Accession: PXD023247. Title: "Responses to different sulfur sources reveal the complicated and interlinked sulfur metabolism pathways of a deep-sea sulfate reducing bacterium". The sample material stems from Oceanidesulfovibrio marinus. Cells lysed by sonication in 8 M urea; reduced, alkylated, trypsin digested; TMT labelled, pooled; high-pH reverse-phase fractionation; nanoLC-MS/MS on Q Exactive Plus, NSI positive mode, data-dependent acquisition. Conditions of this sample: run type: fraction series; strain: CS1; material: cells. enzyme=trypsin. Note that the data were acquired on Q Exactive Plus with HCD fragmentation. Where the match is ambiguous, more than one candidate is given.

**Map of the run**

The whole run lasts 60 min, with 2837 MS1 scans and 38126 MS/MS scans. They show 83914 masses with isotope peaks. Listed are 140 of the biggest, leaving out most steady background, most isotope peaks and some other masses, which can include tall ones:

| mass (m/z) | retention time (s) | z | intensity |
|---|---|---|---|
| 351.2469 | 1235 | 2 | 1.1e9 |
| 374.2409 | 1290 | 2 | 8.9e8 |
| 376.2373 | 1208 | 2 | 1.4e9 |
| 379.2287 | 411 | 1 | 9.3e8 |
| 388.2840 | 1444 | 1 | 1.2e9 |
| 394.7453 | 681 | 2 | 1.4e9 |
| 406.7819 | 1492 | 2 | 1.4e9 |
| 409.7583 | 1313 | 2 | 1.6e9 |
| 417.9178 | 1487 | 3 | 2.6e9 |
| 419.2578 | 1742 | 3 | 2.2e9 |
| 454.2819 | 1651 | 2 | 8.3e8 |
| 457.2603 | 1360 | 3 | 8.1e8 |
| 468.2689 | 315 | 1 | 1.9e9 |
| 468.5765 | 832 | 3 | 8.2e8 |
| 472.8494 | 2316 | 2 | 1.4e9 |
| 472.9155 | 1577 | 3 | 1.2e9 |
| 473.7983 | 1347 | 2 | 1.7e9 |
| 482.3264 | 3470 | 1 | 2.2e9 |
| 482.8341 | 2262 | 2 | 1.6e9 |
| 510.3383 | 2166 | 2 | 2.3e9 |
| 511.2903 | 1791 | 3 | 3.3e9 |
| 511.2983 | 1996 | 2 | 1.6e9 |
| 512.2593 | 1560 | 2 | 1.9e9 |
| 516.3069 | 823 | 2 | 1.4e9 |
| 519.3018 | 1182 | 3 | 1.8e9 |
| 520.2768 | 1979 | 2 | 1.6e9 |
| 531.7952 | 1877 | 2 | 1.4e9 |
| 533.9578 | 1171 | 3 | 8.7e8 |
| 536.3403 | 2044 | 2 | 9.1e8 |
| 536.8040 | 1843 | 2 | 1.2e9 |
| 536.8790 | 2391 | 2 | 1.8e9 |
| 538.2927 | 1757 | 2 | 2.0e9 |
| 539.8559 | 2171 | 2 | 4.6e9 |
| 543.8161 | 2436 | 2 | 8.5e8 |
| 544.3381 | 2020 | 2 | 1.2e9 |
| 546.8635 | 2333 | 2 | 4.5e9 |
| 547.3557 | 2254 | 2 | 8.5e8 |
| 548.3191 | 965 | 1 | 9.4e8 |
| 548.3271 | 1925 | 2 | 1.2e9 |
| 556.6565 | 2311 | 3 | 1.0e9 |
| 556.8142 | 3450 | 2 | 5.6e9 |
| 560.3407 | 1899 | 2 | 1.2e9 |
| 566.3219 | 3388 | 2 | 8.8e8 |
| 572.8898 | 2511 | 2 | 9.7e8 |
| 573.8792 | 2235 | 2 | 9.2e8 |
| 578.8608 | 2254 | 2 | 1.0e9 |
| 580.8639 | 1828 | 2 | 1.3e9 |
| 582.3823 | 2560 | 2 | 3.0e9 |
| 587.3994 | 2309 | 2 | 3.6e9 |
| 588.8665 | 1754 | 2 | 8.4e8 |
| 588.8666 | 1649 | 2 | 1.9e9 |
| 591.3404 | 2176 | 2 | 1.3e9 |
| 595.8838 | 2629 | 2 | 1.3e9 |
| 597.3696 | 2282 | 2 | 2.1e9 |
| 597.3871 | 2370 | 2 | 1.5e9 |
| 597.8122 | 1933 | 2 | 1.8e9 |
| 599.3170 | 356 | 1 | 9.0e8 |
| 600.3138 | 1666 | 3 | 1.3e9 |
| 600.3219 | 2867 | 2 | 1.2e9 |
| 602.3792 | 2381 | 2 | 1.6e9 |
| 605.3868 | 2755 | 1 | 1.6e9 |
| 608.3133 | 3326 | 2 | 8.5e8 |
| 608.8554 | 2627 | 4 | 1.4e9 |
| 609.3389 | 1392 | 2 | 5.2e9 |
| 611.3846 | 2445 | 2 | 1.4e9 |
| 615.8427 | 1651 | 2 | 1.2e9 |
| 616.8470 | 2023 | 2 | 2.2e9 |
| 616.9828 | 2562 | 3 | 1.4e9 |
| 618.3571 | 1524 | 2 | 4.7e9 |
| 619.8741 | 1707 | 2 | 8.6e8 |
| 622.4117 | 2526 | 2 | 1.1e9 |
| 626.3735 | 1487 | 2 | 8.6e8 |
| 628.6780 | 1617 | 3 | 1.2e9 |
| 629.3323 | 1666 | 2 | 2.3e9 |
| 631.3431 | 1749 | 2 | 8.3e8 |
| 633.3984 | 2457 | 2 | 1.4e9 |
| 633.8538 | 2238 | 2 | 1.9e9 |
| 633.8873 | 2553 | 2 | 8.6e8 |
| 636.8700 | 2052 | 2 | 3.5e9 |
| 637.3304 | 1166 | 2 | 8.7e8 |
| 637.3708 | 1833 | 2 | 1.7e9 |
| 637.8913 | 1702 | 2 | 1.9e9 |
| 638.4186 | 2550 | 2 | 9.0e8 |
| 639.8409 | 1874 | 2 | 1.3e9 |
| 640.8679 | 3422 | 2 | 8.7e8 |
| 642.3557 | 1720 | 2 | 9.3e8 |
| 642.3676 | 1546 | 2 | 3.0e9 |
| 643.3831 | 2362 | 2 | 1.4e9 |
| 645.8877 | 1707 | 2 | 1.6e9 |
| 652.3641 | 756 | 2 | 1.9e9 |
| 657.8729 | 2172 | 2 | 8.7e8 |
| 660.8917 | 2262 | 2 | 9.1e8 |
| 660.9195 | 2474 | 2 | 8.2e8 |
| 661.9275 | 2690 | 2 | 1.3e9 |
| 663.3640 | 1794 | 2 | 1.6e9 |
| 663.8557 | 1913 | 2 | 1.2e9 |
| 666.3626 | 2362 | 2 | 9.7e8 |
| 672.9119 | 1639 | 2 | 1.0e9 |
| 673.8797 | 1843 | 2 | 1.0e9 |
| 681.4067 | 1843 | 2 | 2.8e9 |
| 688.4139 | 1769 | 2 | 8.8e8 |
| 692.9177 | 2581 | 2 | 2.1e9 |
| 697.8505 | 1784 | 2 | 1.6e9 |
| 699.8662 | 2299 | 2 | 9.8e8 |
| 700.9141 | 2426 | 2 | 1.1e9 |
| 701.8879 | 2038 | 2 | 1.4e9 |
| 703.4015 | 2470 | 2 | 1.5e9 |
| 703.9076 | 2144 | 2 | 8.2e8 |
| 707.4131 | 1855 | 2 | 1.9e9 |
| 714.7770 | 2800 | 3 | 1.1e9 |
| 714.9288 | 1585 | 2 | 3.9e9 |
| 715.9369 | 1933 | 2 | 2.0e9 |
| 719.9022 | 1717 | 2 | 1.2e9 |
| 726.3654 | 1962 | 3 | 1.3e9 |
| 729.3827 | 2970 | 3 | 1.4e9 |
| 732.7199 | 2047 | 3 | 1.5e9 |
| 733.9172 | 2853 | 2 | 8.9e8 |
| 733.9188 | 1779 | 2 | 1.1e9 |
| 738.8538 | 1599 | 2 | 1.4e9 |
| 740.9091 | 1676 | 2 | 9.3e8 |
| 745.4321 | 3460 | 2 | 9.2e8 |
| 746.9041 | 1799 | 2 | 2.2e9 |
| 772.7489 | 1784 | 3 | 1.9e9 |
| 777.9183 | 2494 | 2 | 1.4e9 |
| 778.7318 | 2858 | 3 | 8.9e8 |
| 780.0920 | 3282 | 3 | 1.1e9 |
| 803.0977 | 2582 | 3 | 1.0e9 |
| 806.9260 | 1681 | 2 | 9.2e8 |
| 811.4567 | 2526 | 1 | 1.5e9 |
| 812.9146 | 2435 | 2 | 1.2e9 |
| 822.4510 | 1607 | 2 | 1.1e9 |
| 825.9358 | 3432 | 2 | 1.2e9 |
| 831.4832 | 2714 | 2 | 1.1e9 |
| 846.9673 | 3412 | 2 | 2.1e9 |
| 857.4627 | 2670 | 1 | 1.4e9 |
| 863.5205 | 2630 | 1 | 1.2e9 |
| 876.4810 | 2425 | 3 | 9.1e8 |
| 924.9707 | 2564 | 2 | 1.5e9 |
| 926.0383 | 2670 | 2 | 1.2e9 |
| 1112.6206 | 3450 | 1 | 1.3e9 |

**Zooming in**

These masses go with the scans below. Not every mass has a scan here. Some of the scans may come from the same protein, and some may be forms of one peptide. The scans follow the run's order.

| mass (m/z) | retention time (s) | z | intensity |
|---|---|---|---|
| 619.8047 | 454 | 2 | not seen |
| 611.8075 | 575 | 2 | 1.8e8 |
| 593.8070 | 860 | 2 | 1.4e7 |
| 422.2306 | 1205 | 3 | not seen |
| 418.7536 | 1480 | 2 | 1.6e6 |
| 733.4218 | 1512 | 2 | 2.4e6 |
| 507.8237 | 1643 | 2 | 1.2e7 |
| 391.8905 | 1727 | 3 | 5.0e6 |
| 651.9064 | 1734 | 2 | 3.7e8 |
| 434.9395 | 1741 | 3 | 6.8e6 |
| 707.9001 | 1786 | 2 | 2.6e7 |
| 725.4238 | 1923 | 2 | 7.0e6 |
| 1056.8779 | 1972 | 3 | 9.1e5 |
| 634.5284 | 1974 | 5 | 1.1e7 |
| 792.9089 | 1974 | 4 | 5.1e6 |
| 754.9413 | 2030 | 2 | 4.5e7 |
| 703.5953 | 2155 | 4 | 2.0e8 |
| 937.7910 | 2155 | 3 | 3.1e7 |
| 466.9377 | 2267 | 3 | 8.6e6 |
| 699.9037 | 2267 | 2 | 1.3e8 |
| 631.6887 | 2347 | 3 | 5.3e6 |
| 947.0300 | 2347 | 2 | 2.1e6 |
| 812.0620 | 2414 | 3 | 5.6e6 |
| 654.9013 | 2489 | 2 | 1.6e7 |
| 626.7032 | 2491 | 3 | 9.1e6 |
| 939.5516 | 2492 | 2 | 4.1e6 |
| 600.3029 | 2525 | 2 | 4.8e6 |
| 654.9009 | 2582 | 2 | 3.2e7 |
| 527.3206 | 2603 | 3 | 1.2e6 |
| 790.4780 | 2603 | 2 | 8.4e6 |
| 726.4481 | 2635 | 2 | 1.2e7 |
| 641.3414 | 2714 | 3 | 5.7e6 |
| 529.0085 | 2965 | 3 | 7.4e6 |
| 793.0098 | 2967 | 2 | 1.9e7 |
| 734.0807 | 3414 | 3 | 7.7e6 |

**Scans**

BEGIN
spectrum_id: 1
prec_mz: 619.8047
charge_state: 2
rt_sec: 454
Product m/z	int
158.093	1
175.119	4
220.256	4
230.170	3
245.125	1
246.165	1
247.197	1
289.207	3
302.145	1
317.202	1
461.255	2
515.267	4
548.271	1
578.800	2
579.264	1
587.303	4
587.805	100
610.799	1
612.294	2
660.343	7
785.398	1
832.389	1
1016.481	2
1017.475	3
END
Suggested sequence: (tmt)-SM(ox)DAAQAGSR - likely
Explained peaks: {"175.119": "y1", "660.343": "y7", "317.202": "b1", "579.264": "b3", "158.093": "y1-NH3", "245.125": "y2-NH3", "302.145": "y3-NH3", "515.267": "b3-CH4SO", "785.398": "b6-CH4SO", "289.207": "a1", "587.805": "prec-CH4SO++", "610.799": "prec-H2O++", "230.170": "whole tag"}

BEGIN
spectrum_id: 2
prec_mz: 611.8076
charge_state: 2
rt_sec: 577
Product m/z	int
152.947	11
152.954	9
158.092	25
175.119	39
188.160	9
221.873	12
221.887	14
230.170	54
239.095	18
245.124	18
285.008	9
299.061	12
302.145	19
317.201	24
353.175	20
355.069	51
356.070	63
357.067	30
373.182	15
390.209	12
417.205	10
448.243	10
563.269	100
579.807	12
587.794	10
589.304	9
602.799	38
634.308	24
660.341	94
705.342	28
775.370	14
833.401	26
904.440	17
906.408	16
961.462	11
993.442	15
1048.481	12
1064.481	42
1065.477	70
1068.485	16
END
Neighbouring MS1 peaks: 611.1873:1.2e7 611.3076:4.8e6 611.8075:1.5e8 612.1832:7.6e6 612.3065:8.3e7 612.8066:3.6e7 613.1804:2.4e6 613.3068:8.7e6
Suggested sequence: (tmt)-SMDAAQAGSR - near certain
Explained peaks: {"175.119": "y1", "390.209": "y4", "589.304": "y6", "660.341": "y7", "775.370": "y8", "906.408": "y9", "317.201": "b1", "448.243": "b2", "563.269": "b3", "634.308": "b4", "705.342": "b5", "833.401": "b6", "904.440": "b7", "961.462": "b8", "158.092": "y1-NH3", "245.124": "y2-NH3", "302.145": "y3-NH3", "373.182": "y4-NH3", "602.799": "prec-H2O++", "230.170": "whole tag"}

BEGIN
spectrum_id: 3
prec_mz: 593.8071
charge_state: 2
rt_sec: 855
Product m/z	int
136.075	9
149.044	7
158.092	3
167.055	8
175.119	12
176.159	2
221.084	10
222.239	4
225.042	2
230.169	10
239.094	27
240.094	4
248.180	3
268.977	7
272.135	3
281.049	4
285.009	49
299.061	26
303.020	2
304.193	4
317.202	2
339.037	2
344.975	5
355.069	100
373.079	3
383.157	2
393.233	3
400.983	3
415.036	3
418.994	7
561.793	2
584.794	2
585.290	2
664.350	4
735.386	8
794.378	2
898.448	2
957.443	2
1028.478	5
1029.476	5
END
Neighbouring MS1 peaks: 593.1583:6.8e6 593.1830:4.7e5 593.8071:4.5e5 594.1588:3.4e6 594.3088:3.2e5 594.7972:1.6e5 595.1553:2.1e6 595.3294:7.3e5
Suggested sequence: (tmt)-YAEAAYNR - very likely
Explained peaks: {"175.119": "y1", "794.378": "y7", "393.233": "b1", "664.350": "b4", "735.386": "b5", "898.448": "b6", "158.092": "y1-NH3", "272.135": "y2-NH3", "584.794": "prec-H2O++", "585.290": "prec-NH3++", "136.075": "imm. Y", "230.169": "whole tag"}

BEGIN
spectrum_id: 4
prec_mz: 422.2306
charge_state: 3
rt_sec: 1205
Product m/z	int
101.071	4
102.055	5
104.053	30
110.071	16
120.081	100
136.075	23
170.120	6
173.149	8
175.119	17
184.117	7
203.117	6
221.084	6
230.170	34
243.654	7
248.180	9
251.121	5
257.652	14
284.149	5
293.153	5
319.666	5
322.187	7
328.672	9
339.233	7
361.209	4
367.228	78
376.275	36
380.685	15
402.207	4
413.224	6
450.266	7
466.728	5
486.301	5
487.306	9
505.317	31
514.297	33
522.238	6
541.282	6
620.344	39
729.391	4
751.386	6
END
Suggested sequence: unassigned

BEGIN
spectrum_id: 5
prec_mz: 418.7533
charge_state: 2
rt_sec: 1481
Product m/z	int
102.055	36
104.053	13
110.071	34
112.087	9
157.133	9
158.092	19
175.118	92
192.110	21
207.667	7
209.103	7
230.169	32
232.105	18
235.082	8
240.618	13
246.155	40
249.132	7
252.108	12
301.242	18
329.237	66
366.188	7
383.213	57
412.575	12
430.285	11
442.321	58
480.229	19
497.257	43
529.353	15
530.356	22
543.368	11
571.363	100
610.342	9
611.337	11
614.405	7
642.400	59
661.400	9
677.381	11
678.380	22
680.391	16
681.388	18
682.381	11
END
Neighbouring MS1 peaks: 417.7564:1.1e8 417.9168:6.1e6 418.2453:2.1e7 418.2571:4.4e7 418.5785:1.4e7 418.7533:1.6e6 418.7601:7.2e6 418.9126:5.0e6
Suggested sequence: no peptide assigned
Seems to contain ions of: (tmt)-VIEALNHAR (3+, m/z 417.92): y1 175.118, y2 246.155, y3 383.213, b2 442.321, y4 497.257, b3 571.363, y5 610.342, b4 642.400

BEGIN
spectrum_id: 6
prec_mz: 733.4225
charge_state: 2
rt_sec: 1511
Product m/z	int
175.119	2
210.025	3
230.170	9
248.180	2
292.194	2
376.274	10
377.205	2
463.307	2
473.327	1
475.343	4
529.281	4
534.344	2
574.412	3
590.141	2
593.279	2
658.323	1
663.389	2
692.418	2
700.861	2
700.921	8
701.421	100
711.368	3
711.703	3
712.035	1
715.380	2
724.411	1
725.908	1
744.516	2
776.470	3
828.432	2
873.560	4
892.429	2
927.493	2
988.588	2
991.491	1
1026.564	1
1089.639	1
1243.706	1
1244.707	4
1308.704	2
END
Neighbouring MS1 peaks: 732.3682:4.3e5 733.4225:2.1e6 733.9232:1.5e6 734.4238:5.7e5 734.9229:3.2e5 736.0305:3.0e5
Suggested sequence: (tmt)-M(ox)TDEAVVVK(tmt) - near certain
Explained peaks: {"376.274": "y1", "475.343": "y2", "574.412": "y3", "744.516": "y5", "873.560": "y6", "988.588": "y7", "1089.639": "y8", "377.205": "b1", "593.279": "b3", "892.429": "b6", "991.491": "b7", "529.281": "b3-CH4SO", "658.323": "b4-CH4SO", "828.432": "b6-CH4SO", "927.493": "b7-CH4SO", "1026.564": "b8-CH4SO", "701.421": "prec-CH4SO++", "724.411": "prec-H2O++", "230.170": "whole tag"}

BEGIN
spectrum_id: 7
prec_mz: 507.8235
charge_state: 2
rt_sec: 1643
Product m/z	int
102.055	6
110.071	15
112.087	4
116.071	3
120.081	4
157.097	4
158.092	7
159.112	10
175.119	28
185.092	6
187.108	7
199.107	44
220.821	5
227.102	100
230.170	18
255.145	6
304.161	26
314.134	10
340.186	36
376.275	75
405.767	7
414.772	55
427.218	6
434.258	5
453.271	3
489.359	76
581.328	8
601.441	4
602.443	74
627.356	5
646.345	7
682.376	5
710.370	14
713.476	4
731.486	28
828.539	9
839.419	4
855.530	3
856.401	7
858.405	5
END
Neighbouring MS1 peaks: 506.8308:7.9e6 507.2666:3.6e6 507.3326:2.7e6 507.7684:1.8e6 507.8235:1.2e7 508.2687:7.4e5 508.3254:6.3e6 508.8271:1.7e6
Suggested sequence: VSPELLK(tmt) - near certain
Explained peaks: {"376.275": "y1", "489.359": "y2", "602.443": "y3", "731.486": "y4", "828.539": "y5", "414.772": "y5++", "187.108": "b2", "713.476": "y4-H2O", "405.767": "y5-H2O++", "159.112": "a2", "157.097": "int SP-CO", "185.092": "int SP", "199.107": "int PE-CO", "227.102": "int PE", "314.134": "int SPE", "340.186": "int PEL", "427.218": "int SPEL", "453.271": "int PELL", "102.055": "imm. E", "230.170": "whole tag"}

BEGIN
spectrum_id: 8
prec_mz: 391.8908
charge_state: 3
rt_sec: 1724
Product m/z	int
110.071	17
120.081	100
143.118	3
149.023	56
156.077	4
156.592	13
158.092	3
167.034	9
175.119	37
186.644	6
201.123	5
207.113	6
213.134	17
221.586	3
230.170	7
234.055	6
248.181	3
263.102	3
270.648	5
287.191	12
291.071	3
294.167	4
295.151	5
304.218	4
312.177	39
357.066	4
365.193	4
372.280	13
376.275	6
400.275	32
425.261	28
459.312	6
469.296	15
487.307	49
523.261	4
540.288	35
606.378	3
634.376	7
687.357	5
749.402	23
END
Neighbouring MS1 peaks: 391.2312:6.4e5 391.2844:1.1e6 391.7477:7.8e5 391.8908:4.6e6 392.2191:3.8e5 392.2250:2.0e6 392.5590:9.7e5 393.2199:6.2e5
Suggested sequence: (tmt)-GISFDIHR - near certain
Explained peaks: {"175.119": "y1", "312.177": "y2", "156.592": "y2++", "425.261": "y3", "213.134": "y3++", "540.288": "y4", "270.648": "y4++", "687.357": "y5", "287.191": "b1", "400.275": "b2", "487.307": "b3", "634.376": "b4", "749.402": "b5", "158.092": "y1-NH3", "294.167": "y2-H2O", "295.151": "y2-NH3", "523.261": "y4-NH3", "469.296": "b3-H2O", "372.280": "a2", "459.312": "a3", "606.378": "a4", "201.123": "int IS", "263.102": "int FD", "110.071": "imm. H", "120.081": "imm. F", "230.170": "whole tag"}

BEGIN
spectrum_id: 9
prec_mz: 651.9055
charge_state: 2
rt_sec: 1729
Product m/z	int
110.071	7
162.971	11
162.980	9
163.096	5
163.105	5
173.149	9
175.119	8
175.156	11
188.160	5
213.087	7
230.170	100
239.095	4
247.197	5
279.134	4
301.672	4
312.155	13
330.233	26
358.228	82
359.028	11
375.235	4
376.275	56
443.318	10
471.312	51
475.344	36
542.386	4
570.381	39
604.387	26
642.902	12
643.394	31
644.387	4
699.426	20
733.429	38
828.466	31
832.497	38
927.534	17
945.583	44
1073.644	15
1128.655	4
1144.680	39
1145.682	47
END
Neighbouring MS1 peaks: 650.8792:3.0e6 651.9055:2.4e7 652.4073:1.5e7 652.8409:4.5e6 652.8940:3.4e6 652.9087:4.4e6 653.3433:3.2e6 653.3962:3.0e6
Suggested sequence: (tmt)-QLVEEVK(tmt) - near certain
Explained peaks: {"376.275": "y1", "475.344": "y2", "604.387": "y3", "733.429": "y4", "832.497": "y5", "945.583": "y6", "358.228": "b1", "471.312": "b2", "570.381": "b3", "699.426": "b4", "828.466": "b5", "927.534": "b6", "330.233": "a1", "443.318": "a2", "542.386": "a3", "642.902": "prec-H2O++", "643.394": "prec-NH3++", "230.170": "whole tag"}

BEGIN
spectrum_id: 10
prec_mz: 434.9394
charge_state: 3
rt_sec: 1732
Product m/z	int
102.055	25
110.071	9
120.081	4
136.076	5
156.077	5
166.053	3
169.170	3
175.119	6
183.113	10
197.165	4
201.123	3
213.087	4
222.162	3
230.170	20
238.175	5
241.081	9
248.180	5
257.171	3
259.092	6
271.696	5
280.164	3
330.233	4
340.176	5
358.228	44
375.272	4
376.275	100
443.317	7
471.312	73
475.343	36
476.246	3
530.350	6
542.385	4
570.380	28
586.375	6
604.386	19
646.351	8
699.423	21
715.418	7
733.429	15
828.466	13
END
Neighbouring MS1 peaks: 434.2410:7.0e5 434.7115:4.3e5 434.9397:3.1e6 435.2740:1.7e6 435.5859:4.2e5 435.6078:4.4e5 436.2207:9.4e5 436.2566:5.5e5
The same neutral mass as scan 9, at another charge and at about the same time. Recurring here: that scan's b2, b3, b4, b5, y1, y2, y3 and y4.
Suggested sequence: (tmt)-QLVEEVK(tmt) - near certain
Explained peaks: {"376.275": "y1", "475.343": "y2", "238.175": "y2++", "604.386": "y3", "733.429": "y4", "358.228": "b1", "471.312": "b2", "570.380": "b3", "699.423": "b4", "828.466": "b5", "586.375": "y3-H2O", "715.418": "y4-H2O", "330.233": "a1", "443.317": "a2", "542.385": "a3", "241.081": "int EE-H2O", "259.092": "int EE", "102.055": "imm. E", "230.170": "whole tag"}

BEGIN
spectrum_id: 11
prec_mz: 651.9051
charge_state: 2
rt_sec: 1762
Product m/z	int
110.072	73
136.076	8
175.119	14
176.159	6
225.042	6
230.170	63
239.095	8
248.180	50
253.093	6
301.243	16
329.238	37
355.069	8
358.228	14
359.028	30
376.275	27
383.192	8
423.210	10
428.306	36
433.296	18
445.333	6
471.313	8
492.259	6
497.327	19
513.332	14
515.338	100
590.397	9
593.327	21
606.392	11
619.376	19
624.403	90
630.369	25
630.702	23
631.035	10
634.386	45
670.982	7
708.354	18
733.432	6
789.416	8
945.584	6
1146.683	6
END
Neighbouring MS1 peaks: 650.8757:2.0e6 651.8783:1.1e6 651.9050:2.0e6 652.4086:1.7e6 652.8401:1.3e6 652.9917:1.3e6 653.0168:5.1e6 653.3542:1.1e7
Same neutral mass as scan 10, at another charge. The peaks in common include scan 10's b1, b2, y1 and y4.
Suggested sequence: (tmt)-QLVEEVK(tmt) - very likely
Explained peaks: {"376.275": "y1", "733.432": "y4", "945.584": "y6", "358.228": "b1", "471.313": "b2", "230.170": "whole tag"}

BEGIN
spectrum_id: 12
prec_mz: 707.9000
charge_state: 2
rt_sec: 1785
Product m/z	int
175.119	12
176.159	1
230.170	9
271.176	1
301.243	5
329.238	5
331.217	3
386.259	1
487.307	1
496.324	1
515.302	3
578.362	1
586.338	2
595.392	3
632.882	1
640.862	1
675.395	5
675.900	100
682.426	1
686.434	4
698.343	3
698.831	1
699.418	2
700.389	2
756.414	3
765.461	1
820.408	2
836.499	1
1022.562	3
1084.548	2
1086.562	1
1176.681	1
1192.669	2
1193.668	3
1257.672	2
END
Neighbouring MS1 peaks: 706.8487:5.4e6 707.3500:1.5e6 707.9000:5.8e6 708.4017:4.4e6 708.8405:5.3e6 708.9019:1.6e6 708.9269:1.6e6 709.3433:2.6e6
Suggested sequence: (tmt)-VGEAM(ox)SPPLIR - near certain
Explained peaks: {"175.119": "y1", "595.392": "y5", "682.426": "y6", "1086.562": "y10", "329.238": "b1", "386.259": "b2", "515.302": "b3", "586.338": "b4", "820.408": "b6", "271.176": "y2-NH3", "578.362": "y5-NH3", "765.461": "y7-CH4SO", "836.499": "y8-CH4SO", "1022.562": "y10-CH4SO", "756.414": "b6-CH4SO", "1176.681": "b10-CH4SO", "301.243": "a1", "487.307": "a3", "675.900": "prec-CH4SO++", "230.170": "whole tag"}

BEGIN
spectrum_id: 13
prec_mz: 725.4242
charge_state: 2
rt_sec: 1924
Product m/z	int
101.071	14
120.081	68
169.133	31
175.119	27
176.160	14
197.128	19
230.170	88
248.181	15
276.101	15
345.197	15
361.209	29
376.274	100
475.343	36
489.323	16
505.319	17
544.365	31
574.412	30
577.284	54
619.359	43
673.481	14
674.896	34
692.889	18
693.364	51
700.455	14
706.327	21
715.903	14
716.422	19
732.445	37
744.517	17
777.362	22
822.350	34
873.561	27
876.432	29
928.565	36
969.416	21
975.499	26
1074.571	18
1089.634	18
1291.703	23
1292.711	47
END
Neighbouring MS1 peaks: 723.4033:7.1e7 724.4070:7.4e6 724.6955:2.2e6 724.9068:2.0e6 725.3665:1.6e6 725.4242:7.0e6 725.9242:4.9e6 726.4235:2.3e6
Compared with scan 6, the neutral mass is about 16.00 Da lighter. The peaks in common include scan 6's y1, y2, y3, y5, y6 and y8. Shifted by that mass: scan 6's b1 to 361.209, b3 to 577.284, b6 to 876.432, b7 to 975.499.
Suggested sequence: (tmt)-MTDEAVVVK(tmt) - near certain
Explained peaks: {"376.274": "y1", "475.343": "y2", "574.412": "y3", "673.481": "y4", "744.517": "y5", "873.561": "y6", "1089.634": "y8", "361.209": "b1", "577.284": "b3", "706.327": "b4", "777.362": "b5", "876.432": "b6", "975.499": "b7", "1074.571": "b8", "716.422": "prec-H2O++", "230.170": "whole tag"}

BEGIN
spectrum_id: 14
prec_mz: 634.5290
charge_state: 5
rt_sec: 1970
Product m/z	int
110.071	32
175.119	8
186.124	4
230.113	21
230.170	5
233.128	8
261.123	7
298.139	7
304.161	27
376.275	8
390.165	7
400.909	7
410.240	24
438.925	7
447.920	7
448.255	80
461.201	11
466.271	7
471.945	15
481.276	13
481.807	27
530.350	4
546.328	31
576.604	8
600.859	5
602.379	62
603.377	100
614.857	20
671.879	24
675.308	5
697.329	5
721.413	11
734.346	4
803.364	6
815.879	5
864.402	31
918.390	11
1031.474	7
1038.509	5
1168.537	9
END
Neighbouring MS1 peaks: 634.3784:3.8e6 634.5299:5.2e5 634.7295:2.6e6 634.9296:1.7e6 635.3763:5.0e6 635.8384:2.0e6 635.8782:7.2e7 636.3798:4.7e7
Suggested sequence: (tmt)-K(tmt)FLDEHNVPYEAVHLDQAQGDER - near certain
Explained peaks: {"175.119": "y1", "304.161": "y2", "675.308": "y6", "803.364": "y7", "918.390": "y8", "1031.474": "y9", "1168.537": "y10", "734.346": "y13++", "815.879": "y14++", "864.402": "y15++", "576.604": "y15+++", "481.807": "b4++", "546.328": "b5++", "614.857": "b6++", "410.240": "b6+++", "671.879": "b7++", "448.255": "b7+++", "721.413": "b8++", "481.276": "b8+++", "233.128": "int PY-CO", "261.123": "int PY", "390.165": "int PYE", "461.201": "int PYEA", "697.329": "int PYEAVH", "110.071": "imm. H", "230.170": "whole tag"}

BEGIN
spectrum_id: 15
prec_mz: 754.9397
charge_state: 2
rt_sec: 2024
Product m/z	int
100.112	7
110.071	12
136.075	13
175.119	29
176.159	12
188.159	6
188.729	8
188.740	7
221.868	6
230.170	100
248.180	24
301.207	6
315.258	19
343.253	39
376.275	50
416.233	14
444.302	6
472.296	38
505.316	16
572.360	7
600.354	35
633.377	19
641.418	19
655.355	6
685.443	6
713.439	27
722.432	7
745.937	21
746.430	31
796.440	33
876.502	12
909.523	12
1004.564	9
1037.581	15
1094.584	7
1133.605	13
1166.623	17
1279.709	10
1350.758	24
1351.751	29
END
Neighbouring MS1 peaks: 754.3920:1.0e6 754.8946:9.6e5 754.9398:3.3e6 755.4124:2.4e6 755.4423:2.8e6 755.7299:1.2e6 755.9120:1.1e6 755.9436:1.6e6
Suggested sequence: (tmt)-LEQIYQEK(tmt) - near certain
Explained peaks: {"376.275": "y1", "505.316": "y2", "633.377": "y3", "796.440": "y4", "909.523": "y5", "1037.581": "y6", "1166.623": "y7", "343.253": "b1", "472.296": "b2", "600.354": "b3", "713.439": "b4", "876.502": "b5", "1004.564": "b6", "1133.605": "b7", "315.258": "a1", "444.302": "a2", "572.360": "a3", "685.443": "a4", "745.937": "prec-H2O++", "746.430": "prec-NH3++", "136.075": "imm. Y", "230.170": "whole tag"}

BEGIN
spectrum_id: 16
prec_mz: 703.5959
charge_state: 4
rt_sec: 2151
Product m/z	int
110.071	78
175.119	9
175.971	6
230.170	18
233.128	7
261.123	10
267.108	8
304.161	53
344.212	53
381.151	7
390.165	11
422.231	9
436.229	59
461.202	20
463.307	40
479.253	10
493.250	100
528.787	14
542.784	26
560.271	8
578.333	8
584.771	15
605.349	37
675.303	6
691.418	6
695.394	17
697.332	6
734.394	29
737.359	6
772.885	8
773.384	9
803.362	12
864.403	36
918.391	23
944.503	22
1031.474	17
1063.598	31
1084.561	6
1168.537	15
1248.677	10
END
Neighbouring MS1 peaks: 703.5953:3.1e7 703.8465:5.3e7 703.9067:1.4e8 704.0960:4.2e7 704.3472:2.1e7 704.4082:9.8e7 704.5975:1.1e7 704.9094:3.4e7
Compared with scan 14, this peptide measures about 357.25 Da lighter. Shared peaks include scan 14's y1, y2, y6, y7, y8, y9, y10 and y15++. Shifted by that mass, divided by the ion's charge: scan 14's b6++ to 436.229 (b5++ here), b7++ to 493.250 (b6++ here), b8++ to 542.784 (b7++ here).
Suggested sequence: (tmt)-FLDEHNVPYEAVHLDQAQGDER - near certain
Explained peaks: {"175.119": "y1", "304.161": "y2", "675.303": "y6", "803.362": "y7", "918.391": "y8", "1031.474": "y9", "1168.537": "y10", "584.771": "y10++", "864.403": "y15++", "605.349": "b3", "734.394": "b4", "436.229": "b5++", "493.250": "b6++", "1084.561": "b7", "542.784": "b7++", "737.359": "b10++", "772.885": "b11++", "233.128": "int PY-CO", "261.123": "int PY", "267.108": "int EH", "381.151": "int EHN", "390.165": "int PYE", "461.202": "int PYEA", "560.271": "int PYEAV", "697.332": "int PYEAVH", "110.071": "imm. H", "230.170": "whole tag", "773.384": "b11++ iso1"}
Looks chimeric with: (tmt)-NPFQLDSK(tmt) (2+, m/z 703.91): y2 463.307, y3 578.333, y4 691.418, b6 944.503, y7 1063.598

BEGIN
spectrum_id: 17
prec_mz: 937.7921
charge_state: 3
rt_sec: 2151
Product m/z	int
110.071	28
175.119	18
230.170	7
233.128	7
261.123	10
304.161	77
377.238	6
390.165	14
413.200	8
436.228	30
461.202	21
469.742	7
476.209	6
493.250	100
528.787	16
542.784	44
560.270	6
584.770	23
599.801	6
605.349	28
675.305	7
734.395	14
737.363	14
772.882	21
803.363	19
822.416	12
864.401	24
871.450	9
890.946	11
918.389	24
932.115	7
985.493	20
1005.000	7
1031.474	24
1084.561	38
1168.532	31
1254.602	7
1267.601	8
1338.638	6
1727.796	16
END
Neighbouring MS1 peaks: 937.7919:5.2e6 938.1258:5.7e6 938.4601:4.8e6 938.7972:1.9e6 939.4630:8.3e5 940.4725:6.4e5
Same neutral mass as scan 16, in a different charge state and at about the same time. Shared peaks include that scan's y2, y6, y7, y8, y9, y10, y10++ and y15++.
Suggested sequence: (tmt)-FLDEHNVPYEAVHLDQAQGDER - near certain
Explained peaks: {"175.119": "y1", "304.161": "y2", "476.209": "y4", "675.305": "y6", "803.363": "y7", "918.389": "y8", "1031.474": "y9", "1168.532": "y10", "584.770": "y10++", "1267.601": "y11", "1338.638": "y12", "1727.796": "y15", "864.401": "y15++", "377.238": "b1", "605.349": "b3", "734.395": "b4", "871.450": "b5", "436.228": "b5++", "985.493": "b6", "493.250": "b6++", "1084.561": "b7", "542.784": "b7++", "737.363": "b10++", "772.882": "b11++", "822.416": "b12++", "890.946": "b13++", "1005.000": "b15++", "1254.602": "b20++", "932.115": "prec-NH3+++", "233.128": "int PY-CO", "261.123": "int PY", "390.165": "int PYE", "461.202": "int PYEA", "560.270": "int PYEAV", "110.071": "imm. H", "230.170": "whole tag"}

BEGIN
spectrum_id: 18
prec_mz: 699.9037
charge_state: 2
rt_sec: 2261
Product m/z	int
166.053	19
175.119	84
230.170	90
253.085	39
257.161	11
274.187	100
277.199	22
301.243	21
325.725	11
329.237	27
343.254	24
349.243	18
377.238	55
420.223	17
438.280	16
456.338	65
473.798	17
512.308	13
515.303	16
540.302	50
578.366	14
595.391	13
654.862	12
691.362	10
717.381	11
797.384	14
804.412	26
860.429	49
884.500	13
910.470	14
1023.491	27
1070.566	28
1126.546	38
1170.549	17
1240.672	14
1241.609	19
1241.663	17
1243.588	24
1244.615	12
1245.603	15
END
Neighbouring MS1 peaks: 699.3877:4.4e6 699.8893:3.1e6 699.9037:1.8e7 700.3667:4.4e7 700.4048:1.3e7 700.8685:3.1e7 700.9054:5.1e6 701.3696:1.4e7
Against scan 12, this peptide measures about 15.99 Da lighter. Recurring here: scan 12's b1, b3, y1 and y5. Shifted by that mass: that scan's b6 to 804.412, y10 to 1070.566.
Suggested sequence: (tmt)-VGEAMSPPLIR - near certain
Explained peaks: {"175.119": "y1", "595.391": "y5", "884.500": "y8", "1070.566": "y10", "329.237": "b1", "515.303": "b3", "717.381": "b5", "804.412": "b6", "578.366": "y5-NH3", "301.243": "a1", "230.170": "whole tag"}
Looks chimeric with: (tmt)-FYPC(cam)ISEVR (2+, m/z 700.37): y2 274.187, b2 540.302, b4 797.384, y7 860.429, b5 910.470, y8 1023.491, b7 1126.546

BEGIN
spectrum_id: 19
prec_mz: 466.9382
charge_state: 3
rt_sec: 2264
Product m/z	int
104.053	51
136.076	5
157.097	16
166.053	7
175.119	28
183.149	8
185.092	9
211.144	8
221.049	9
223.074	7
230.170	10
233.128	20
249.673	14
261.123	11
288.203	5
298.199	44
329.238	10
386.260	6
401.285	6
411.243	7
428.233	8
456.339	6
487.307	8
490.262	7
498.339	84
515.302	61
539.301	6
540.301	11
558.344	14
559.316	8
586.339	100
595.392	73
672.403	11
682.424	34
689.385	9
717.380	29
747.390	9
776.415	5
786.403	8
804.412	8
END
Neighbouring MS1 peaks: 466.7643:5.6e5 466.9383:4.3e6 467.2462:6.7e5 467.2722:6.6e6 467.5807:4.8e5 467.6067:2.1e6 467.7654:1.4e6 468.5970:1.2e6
Same neutral mass as scan 18, at another charge and at about the same time. Shared peaks include scan 18's b1, b3, b5, b6, y1 and y5.
Suggested sequence: (tmt)-VGEAMSPPLIR - near certain
Explained peaks: {"175.119": "y1", "288.203": "y2", "401.285": "y3", "498.339": "y4", "249.673": "y4++", "595.392": "y5", "298.199": "y5++", "682.424": "y6", "329.238": "b1", "386.260": "b2", "515.302": "b3", "586.339": "b4", "717.380": "b5", "804.412": "b6", "786.403": "b6-H2O", "487.307": "a3", "558.344": "a4", "689.385": "a5", "776.415": "a6", "157.097": "int SP-CO", "183.149": "int PL-CO", "185.092": "int SP", "211.144": "int PL", "104.053": "imm. M", "230.170": "whole tag"}

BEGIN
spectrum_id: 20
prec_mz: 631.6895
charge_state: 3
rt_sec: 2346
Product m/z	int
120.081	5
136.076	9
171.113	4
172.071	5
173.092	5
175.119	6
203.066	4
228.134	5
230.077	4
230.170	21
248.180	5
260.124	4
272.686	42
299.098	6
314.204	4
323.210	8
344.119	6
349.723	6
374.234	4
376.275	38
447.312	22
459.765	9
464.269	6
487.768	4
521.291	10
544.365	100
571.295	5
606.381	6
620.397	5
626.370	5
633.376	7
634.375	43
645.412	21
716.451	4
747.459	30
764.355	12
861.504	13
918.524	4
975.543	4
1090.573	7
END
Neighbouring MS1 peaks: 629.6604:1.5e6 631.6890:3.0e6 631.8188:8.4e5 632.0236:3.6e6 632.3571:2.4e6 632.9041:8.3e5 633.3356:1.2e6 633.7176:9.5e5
Suggested sequence: (tmt)-SFGLLNGGDSATPAK(tmt) - near certain
Explained peaks: {"376.275": "y1", "447.312": "y2", "544.365": "y3", "272.686": "y3++", "645.412": "y4", "323.210": "y4++", "716.451": "y5", "464.269": "b2", "521.291": "b3", "634.375": "b4", "747.459": "b5", "861.504": "b6", "918.524": "b7", "975.543": "b8", "1090.573": "b9", "314.204": "y4-H2O++", "349.723": "y5-H2O++", "606.381": "a4", "171.113": "int GL", "172.071": "int NG", "173.092": "int AT", "203.066": "int DS", "228.134": "int LN", "230.077": "int GGD", "260.124": "int SAT", "344.119": "int NGGD", "120.081": "imm. F", "230.170": "whole tag"}

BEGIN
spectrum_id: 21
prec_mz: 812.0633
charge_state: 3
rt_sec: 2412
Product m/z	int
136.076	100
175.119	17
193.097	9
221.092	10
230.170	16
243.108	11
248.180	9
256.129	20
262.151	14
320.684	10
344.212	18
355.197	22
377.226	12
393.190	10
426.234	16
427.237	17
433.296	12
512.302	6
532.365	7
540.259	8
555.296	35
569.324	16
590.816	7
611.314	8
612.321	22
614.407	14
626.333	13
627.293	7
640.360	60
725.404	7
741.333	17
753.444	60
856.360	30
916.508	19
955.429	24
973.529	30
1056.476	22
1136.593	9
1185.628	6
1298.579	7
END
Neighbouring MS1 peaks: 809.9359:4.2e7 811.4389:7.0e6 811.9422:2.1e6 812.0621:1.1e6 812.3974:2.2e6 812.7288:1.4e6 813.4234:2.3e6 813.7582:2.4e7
Suggested sequence: (tmt)-NPAGAIYGYNQTVDNSFMSR - near certain
Explained peaks: {"175.119": "y1", "262.151": "y2", "393.190": "y3", "540.259": "y4", "627.293": "y5", "741.333": "y6", "856.360": "y7", "955.429": "y8", "1056.476": "y9", "1298.579": "y11", "344.212": "b1", "512.302": "b3", "569.324": "b4", "640.360": "b5", "753.444": "b6", "916.508": "b7", "973.529": "b8", "1136.593": "b9", "193.097": "int YG-CO", "221.092": "int YG", "243.108": "int NQ", "136.076": "imm. Y", "230.170": "whole tag"}

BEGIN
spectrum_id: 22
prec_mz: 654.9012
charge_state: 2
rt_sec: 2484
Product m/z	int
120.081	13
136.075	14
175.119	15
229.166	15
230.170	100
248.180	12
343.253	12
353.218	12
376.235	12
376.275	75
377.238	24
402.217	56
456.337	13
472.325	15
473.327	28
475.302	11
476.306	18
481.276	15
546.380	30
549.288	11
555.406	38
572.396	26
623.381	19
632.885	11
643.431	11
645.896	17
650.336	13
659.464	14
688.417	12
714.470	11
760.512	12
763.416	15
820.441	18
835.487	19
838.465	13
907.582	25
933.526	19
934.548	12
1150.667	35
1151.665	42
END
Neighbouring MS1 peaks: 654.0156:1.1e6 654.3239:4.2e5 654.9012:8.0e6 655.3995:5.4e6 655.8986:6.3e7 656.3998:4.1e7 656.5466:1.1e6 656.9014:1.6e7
Suggested sequence: (tmt)-GN(deam)FTLGIK(tmt) - near certain
Explained peaks: {"376.275": "y1", "546.380": "y3", "659.464": "y4", "760.512": "y5", "907.582": "y6", "402.217": "b2", "549.288": "b3", "650.336": "b4", "763.416": "b5", "820.441": "b6", "933.526": "b7", "645.896": "prec-H2O++", "120.081": "imm. F", "230.170": "whole tag"}

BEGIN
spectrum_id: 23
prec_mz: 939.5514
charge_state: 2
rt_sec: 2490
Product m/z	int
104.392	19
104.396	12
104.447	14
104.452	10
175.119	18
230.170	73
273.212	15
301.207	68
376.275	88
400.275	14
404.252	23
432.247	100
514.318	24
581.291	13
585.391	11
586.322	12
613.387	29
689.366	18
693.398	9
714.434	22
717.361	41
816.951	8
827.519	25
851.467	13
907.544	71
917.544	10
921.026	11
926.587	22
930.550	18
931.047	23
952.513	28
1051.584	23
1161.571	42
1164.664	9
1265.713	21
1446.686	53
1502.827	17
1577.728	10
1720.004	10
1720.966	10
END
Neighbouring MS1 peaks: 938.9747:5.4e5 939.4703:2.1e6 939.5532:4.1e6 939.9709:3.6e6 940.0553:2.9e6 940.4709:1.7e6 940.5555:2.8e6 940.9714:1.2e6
Suggested sequence: (tmt)-GLNVTIVTSATTDK(tmt) - near certain
Explained peaks: {"376.275": "y1", "693.398": "y4", "851.467": "y6", "952.513": "y7", "1051.584": "y8", "1164.664": "y9", "1265.713": "y10", "400.275": "b2", "514.318": "b3", "613.387": "b4", "714.434": "b5", "827.519": "b6", "926.587": "b7", "1502.827": "b13", "585.391": "a4", "930.550": "prec-H2O++", "230.170": "whole tag", "931.047": "prec-H2O++ iso1"}
Looks chimeric with: (tmt)-AMPGMPPQVIC(cam)YER (2+, m/z 939.47): y1 175.119, b2 432.247, b4 586.322, b5 717.361, y9 1161.571, y12 1446.686, y13 1577.728

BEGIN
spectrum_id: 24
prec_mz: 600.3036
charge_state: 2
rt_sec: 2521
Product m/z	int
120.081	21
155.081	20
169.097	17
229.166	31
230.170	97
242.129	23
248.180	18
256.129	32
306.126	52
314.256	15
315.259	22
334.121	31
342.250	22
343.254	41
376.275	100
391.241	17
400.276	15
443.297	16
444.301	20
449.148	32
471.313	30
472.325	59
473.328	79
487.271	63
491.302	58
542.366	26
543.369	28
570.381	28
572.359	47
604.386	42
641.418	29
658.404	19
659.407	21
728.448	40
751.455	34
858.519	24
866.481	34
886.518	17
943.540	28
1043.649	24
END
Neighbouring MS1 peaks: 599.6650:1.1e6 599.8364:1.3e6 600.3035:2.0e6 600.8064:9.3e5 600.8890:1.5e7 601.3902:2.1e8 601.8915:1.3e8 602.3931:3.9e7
Suggested sequence: M(ox)WDFLDK(tmt) - likely; MW(ox)DFLDK(tmt) - long shot
Explained peaks (first sequence): {"376.275": "y1", "491.302": "y2", "604.386": "y3", "751.455": "y4", "866.481": "y5", "334.121": "b2", "449.148": "b3", "306.126": "a2", "120.081": "imm. F", "230.170": "whole tag"}

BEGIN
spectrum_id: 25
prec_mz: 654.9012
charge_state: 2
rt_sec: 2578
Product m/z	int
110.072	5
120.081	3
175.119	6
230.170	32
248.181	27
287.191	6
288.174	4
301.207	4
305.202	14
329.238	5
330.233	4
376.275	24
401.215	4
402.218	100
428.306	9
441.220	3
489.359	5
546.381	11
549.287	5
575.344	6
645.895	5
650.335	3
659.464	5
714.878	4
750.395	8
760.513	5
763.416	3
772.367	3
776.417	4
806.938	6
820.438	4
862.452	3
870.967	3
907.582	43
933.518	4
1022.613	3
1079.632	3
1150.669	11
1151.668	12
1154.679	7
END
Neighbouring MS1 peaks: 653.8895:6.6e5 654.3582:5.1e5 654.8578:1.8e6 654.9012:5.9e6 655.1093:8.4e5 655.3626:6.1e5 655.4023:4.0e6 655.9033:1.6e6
Same precursor as scan 22, but 2 min later. Shared peaks include scan 22's b5, b6, b7, y1, y3, y4, y5 and y6.
Suggested sequence: (tmt)-GN(deam)FTLGIK(tmt) - near certain
Explained peaks: {"376.275": "y1", "489.359": "y2", "546.381": "y3", "659.464": "y4", "330.233": "y4++", "760.513": "y5", "907.582": "y6", "1022.613": "y7", "287.191": "b1", "402.218": "b2", "549.287": "b3", "650.335": "b4", "763.416": "b5", "820.438": "b6", "933.518": "b7", "645.895": "prec-H2O++", "120.081": "imm. F", "230.170": "whole tag"}

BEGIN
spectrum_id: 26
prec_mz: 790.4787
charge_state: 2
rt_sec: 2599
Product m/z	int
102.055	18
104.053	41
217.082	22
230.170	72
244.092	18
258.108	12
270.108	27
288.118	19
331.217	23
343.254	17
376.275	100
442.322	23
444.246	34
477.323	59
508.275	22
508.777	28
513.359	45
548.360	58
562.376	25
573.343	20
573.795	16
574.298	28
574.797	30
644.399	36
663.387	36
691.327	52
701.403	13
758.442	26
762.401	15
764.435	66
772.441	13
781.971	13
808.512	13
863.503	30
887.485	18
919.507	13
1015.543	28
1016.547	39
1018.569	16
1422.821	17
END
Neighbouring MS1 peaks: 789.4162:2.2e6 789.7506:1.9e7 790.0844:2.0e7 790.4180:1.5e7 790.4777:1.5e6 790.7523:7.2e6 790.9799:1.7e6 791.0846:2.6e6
Suggested sequence: (tmt)-TLEQAFVSVK(tmt) - near certain
Explained peaks: {"376.275": "y1", "562.376": "y3", "808.512": "y5", "331.217": "b1", "573.343": "b3", "701.403": "b4", "772.441": "b5", "919.507": "b6", "1018.569": "b7", "102.055": "imm. E", "230.170": "whole tag"}
Looks chimeric with: (tmt)-IVAMNEQMADTAVTDATK(tmt) (3+, m/z 789.75): b2 442.322, y2 477.323, b3 513.359, y3 548.360, b4 644.399, y4 663.387, b5 758.442, y5 764.435, y6 863.503, b6 887.485, b7 1015.543

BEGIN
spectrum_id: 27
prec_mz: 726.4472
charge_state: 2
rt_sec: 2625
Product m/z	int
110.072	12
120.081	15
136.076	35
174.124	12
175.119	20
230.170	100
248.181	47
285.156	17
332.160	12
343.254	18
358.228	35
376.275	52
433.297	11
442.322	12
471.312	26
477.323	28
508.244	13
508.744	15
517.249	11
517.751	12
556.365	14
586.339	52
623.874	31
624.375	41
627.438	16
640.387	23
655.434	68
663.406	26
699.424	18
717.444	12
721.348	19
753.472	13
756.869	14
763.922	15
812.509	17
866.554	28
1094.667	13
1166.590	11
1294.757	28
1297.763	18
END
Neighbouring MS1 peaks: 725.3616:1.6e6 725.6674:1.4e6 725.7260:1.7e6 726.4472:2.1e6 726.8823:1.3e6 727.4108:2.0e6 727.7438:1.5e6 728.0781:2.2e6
Suggested sequence: (tmt)-QLDLLYTK(tmt) - near certain
Explained peaks: {"376.275": "y1", "477.323": "y2", "640.387": "y3", "753.472": "y4", "866.554": "y5", "1094.667": "y7", "358.228": "b1", "471.312": "b2", "586.339": "b3", "699.424": "b4", "812.509": "b5", "717.444": "prec-H2O++", "136.076": "imm. Y", "230.170": "whole tag"}

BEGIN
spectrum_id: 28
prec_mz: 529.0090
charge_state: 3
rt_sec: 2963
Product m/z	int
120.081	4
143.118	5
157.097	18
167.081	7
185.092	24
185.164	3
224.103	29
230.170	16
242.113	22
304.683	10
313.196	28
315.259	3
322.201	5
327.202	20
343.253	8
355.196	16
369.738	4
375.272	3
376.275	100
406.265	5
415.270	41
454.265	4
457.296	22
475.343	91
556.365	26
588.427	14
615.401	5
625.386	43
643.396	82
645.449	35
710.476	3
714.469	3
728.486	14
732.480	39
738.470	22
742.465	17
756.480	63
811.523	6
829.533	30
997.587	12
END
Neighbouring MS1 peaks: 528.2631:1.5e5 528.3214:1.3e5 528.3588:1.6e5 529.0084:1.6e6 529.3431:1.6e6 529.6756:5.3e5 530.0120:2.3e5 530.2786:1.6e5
Suggested sequence: (tmt)-LNVSLPSGLVK(tmt) - near certain
Explained peaks: {"376.275": "y1", "475.343": "y2", "588.427": "y3", "645.449": "y4", "732.480": "y5", "829.533": "y6", "415.270": "y6++", "343.253": "b1", "457.296": "b2", "556.365": "b3", "643.396": "b4", "756.480": "b5", "997.587": "b8", "714.469": "y5-H2O", "811.523": "y6-H2O", "406.265": "y6-H2O++", "625.386": "b4-H2O", "738.470": "b5-H2O", "315.259": "a1", "615.401": "a4", "728.486": "a5", "157.097": "int PS-CO", "167.081": "int PS-H2O", "185.092": "int PS", "224.103": "int PSG-H2O", "242.113": "int PSG", "355.196": "int LPSG", "454.265": "int PSGLV", "230.170": "whole tag"}

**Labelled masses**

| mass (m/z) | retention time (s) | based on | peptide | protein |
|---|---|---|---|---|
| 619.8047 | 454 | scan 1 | (tmt)-SM(ox)DAAQAGSR (uncertain) | (4Fe-4S)-binding protein (A0ABX6NLA5), if the peptide is right |
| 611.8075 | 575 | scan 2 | (tmt)-SMDAAQAGSR | (4Fe-4S)-binding protein (A0ABX6NLA5) |
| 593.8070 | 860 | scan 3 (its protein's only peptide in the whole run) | (tmt)-YAEAAYNR | 4Fe-4S ferredoxin (A0ABX6NFB0) (rests on one peptide) |
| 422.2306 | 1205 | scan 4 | unassigned | - |
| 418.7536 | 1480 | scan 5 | unassigned | - |
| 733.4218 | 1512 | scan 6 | (tmt)-M(ox)TDEAVVVK(tmt) | ABC transporter ATP-binding protein (A0A6P1ZH68) |
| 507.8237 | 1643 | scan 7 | VSPELLK(tmt) | rplE |
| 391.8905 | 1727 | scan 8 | (tmt)-GISFDIHR | ABC transporter ATP-binding protein (A0A6P1ZH68) |
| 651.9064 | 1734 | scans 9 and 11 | (tmt)-QLVEEVK(tmt) | Glutaredoxin family protein (A0A6P1ZF32) |
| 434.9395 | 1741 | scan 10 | (tmt)-QLVEEVK(tmt) | Glutaredoxin family protein (A0A6P1ZF32) |
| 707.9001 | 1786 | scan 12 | (tmt)-VGEAM(ox)SPPLIR | (4Fe-4S)-binding protein (A0ABX6NLA5) |
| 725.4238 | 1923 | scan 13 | (tmt)-MTDEAVVVK(tmt) | ABC transporter ATP-binding protein (A0A6P1ZH68) |
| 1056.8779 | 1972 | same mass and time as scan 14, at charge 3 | (tmt)-K(tmt)FLDEHNVPYEAVHLDQAQGDER | Glutaredoxin family protein (A0A6P1ZF32) |
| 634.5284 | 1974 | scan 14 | (tmt)-K(tmt)FLDEHNVPYEAVHLDQAQGDER | Glutaredoxin family protein (A0A6P1ZF32) |
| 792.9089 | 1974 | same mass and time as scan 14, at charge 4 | (tmt)-K(tmt)FLDEHNVPYEAVHLDQAQGDER | Glutaredoxin family protein (A0A6P1ZF32) |
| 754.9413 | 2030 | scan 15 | (tmt)-LEQIYQEK(tmt) | rplE |
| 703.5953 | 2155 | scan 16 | (tmt)-FLDEHNVPYEAVHLDQAQGDER | Glutaredoxin family protein (A0A6P1ZF32) |
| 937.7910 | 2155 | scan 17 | (tmt)-FLDEHNVPYEAVHLDQAQGDER | Glutaredoxin family protein (A0A6P1ZF32) |
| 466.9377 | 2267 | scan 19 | (tmt)-VGEAMSPPLIR | (4Fe-4S)-binding protein (A0ABX6NLA5) |
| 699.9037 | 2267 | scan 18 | (tmt)-VGEAMSPPLIR | (4Fe-4S)-binding protein (A0ABX6NLA5) |
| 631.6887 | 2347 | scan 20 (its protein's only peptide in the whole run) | (tmt)-SFGLLNGGDSATPAK(tmt) | Autotransporter domain-containing protein (A0ABX6NLI6) (rests on one peptide) |
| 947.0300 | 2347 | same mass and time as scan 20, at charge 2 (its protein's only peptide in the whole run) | (tmt)-SFGLLNGGDSATPAK(tmt) | Autotransporter domain-containing protein (A0ABX6NLI6) (rests on one peptide) |
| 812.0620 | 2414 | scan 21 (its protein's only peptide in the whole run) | (tmt)-NPAGAIYGYNQTVDNSFMSR | NAD(P)/FAD-dependent oxidoreductase (A0ABX6NGR4) (rests on one peptide) |
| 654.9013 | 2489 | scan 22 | (tmt)-GN(deam)FTLGIK(tmt) | rplE |
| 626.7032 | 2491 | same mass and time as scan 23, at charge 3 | (tmt)-GLNVTIVTSATTDK(tmt) | rplE |
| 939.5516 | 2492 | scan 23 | (tmt)-GLNVTIVTSATTDK(tmt) | rplE |
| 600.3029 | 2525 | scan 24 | M(ox)WDFLDK(tmt) (site uncertain) | rplE |
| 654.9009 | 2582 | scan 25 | (tmt)-GN(deam)FTLGIK(tmt) | rplE |
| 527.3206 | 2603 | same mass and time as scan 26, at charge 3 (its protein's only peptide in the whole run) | (tmt)-TLEQAFVSVK(tmt) | FlgO domain-containing protein (A0A6P1ZJI6) (rests on one peptide) |
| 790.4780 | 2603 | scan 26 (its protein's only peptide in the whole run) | (tmt)-TLEQAFVSVK(tmt) | FlgO domain-containing protein (A0A6P1ZJI6) (rests on one peptide) |
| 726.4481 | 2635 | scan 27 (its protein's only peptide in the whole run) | (tmt)-QLDLLYTK(tmt) | DUF4124 domain-containing protein (A0ABX6NBC9) (rests on one peptide) |
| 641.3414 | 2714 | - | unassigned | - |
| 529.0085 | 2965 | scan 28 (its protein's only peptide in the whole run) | (tmt)-LNVSLPSGLVK(tmt) | Ribbon-helix-helix protein, CopG family (A0ABX6NKP5) (rests on one peptide) |
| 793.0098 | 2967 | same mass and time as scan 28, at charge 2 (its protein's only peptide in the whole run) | (tmt)-LNVSLPSGLVK(tmt) | Ribbon-helix-helix protein, CopG family (A0ABX6NKP5) (rests on one peptide) |
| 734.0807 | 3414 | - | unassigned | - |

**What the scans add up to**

- Scans 2, 12, 18 and 19: 2 peptides of (4Fe-4S)-binding protein (E8L03_20465, A0ABX6NLA5). These scans cover residues 152-162 and 265-274 of its 308 residues. Scan 1 may belong here too.
- Scans 6, 8 and 13: 2 peptides of ABC transporter ATP-binding protein (DQK91_07955, A0A6P1ZH68). These scans cover residues 1-9 and 23-30 of its 326 residues.
- Scans 7, 15, 22, 23, 24 and 25: 5 peptides of Large ribosomal subunit protein uL5 (rplE, A0A6P1ZE47). These scans cover residues 4-18, 96-102, 126-133 and 151-164 of its 179 residues.
- Scans 9, 10, 11, 14, 16 and 17: 3 peptides of Glutaredoxin family protein (DQK91_14915, A0A6P1ZF32). These scans cover residues 28-50 and 52-58 of its 92 residues.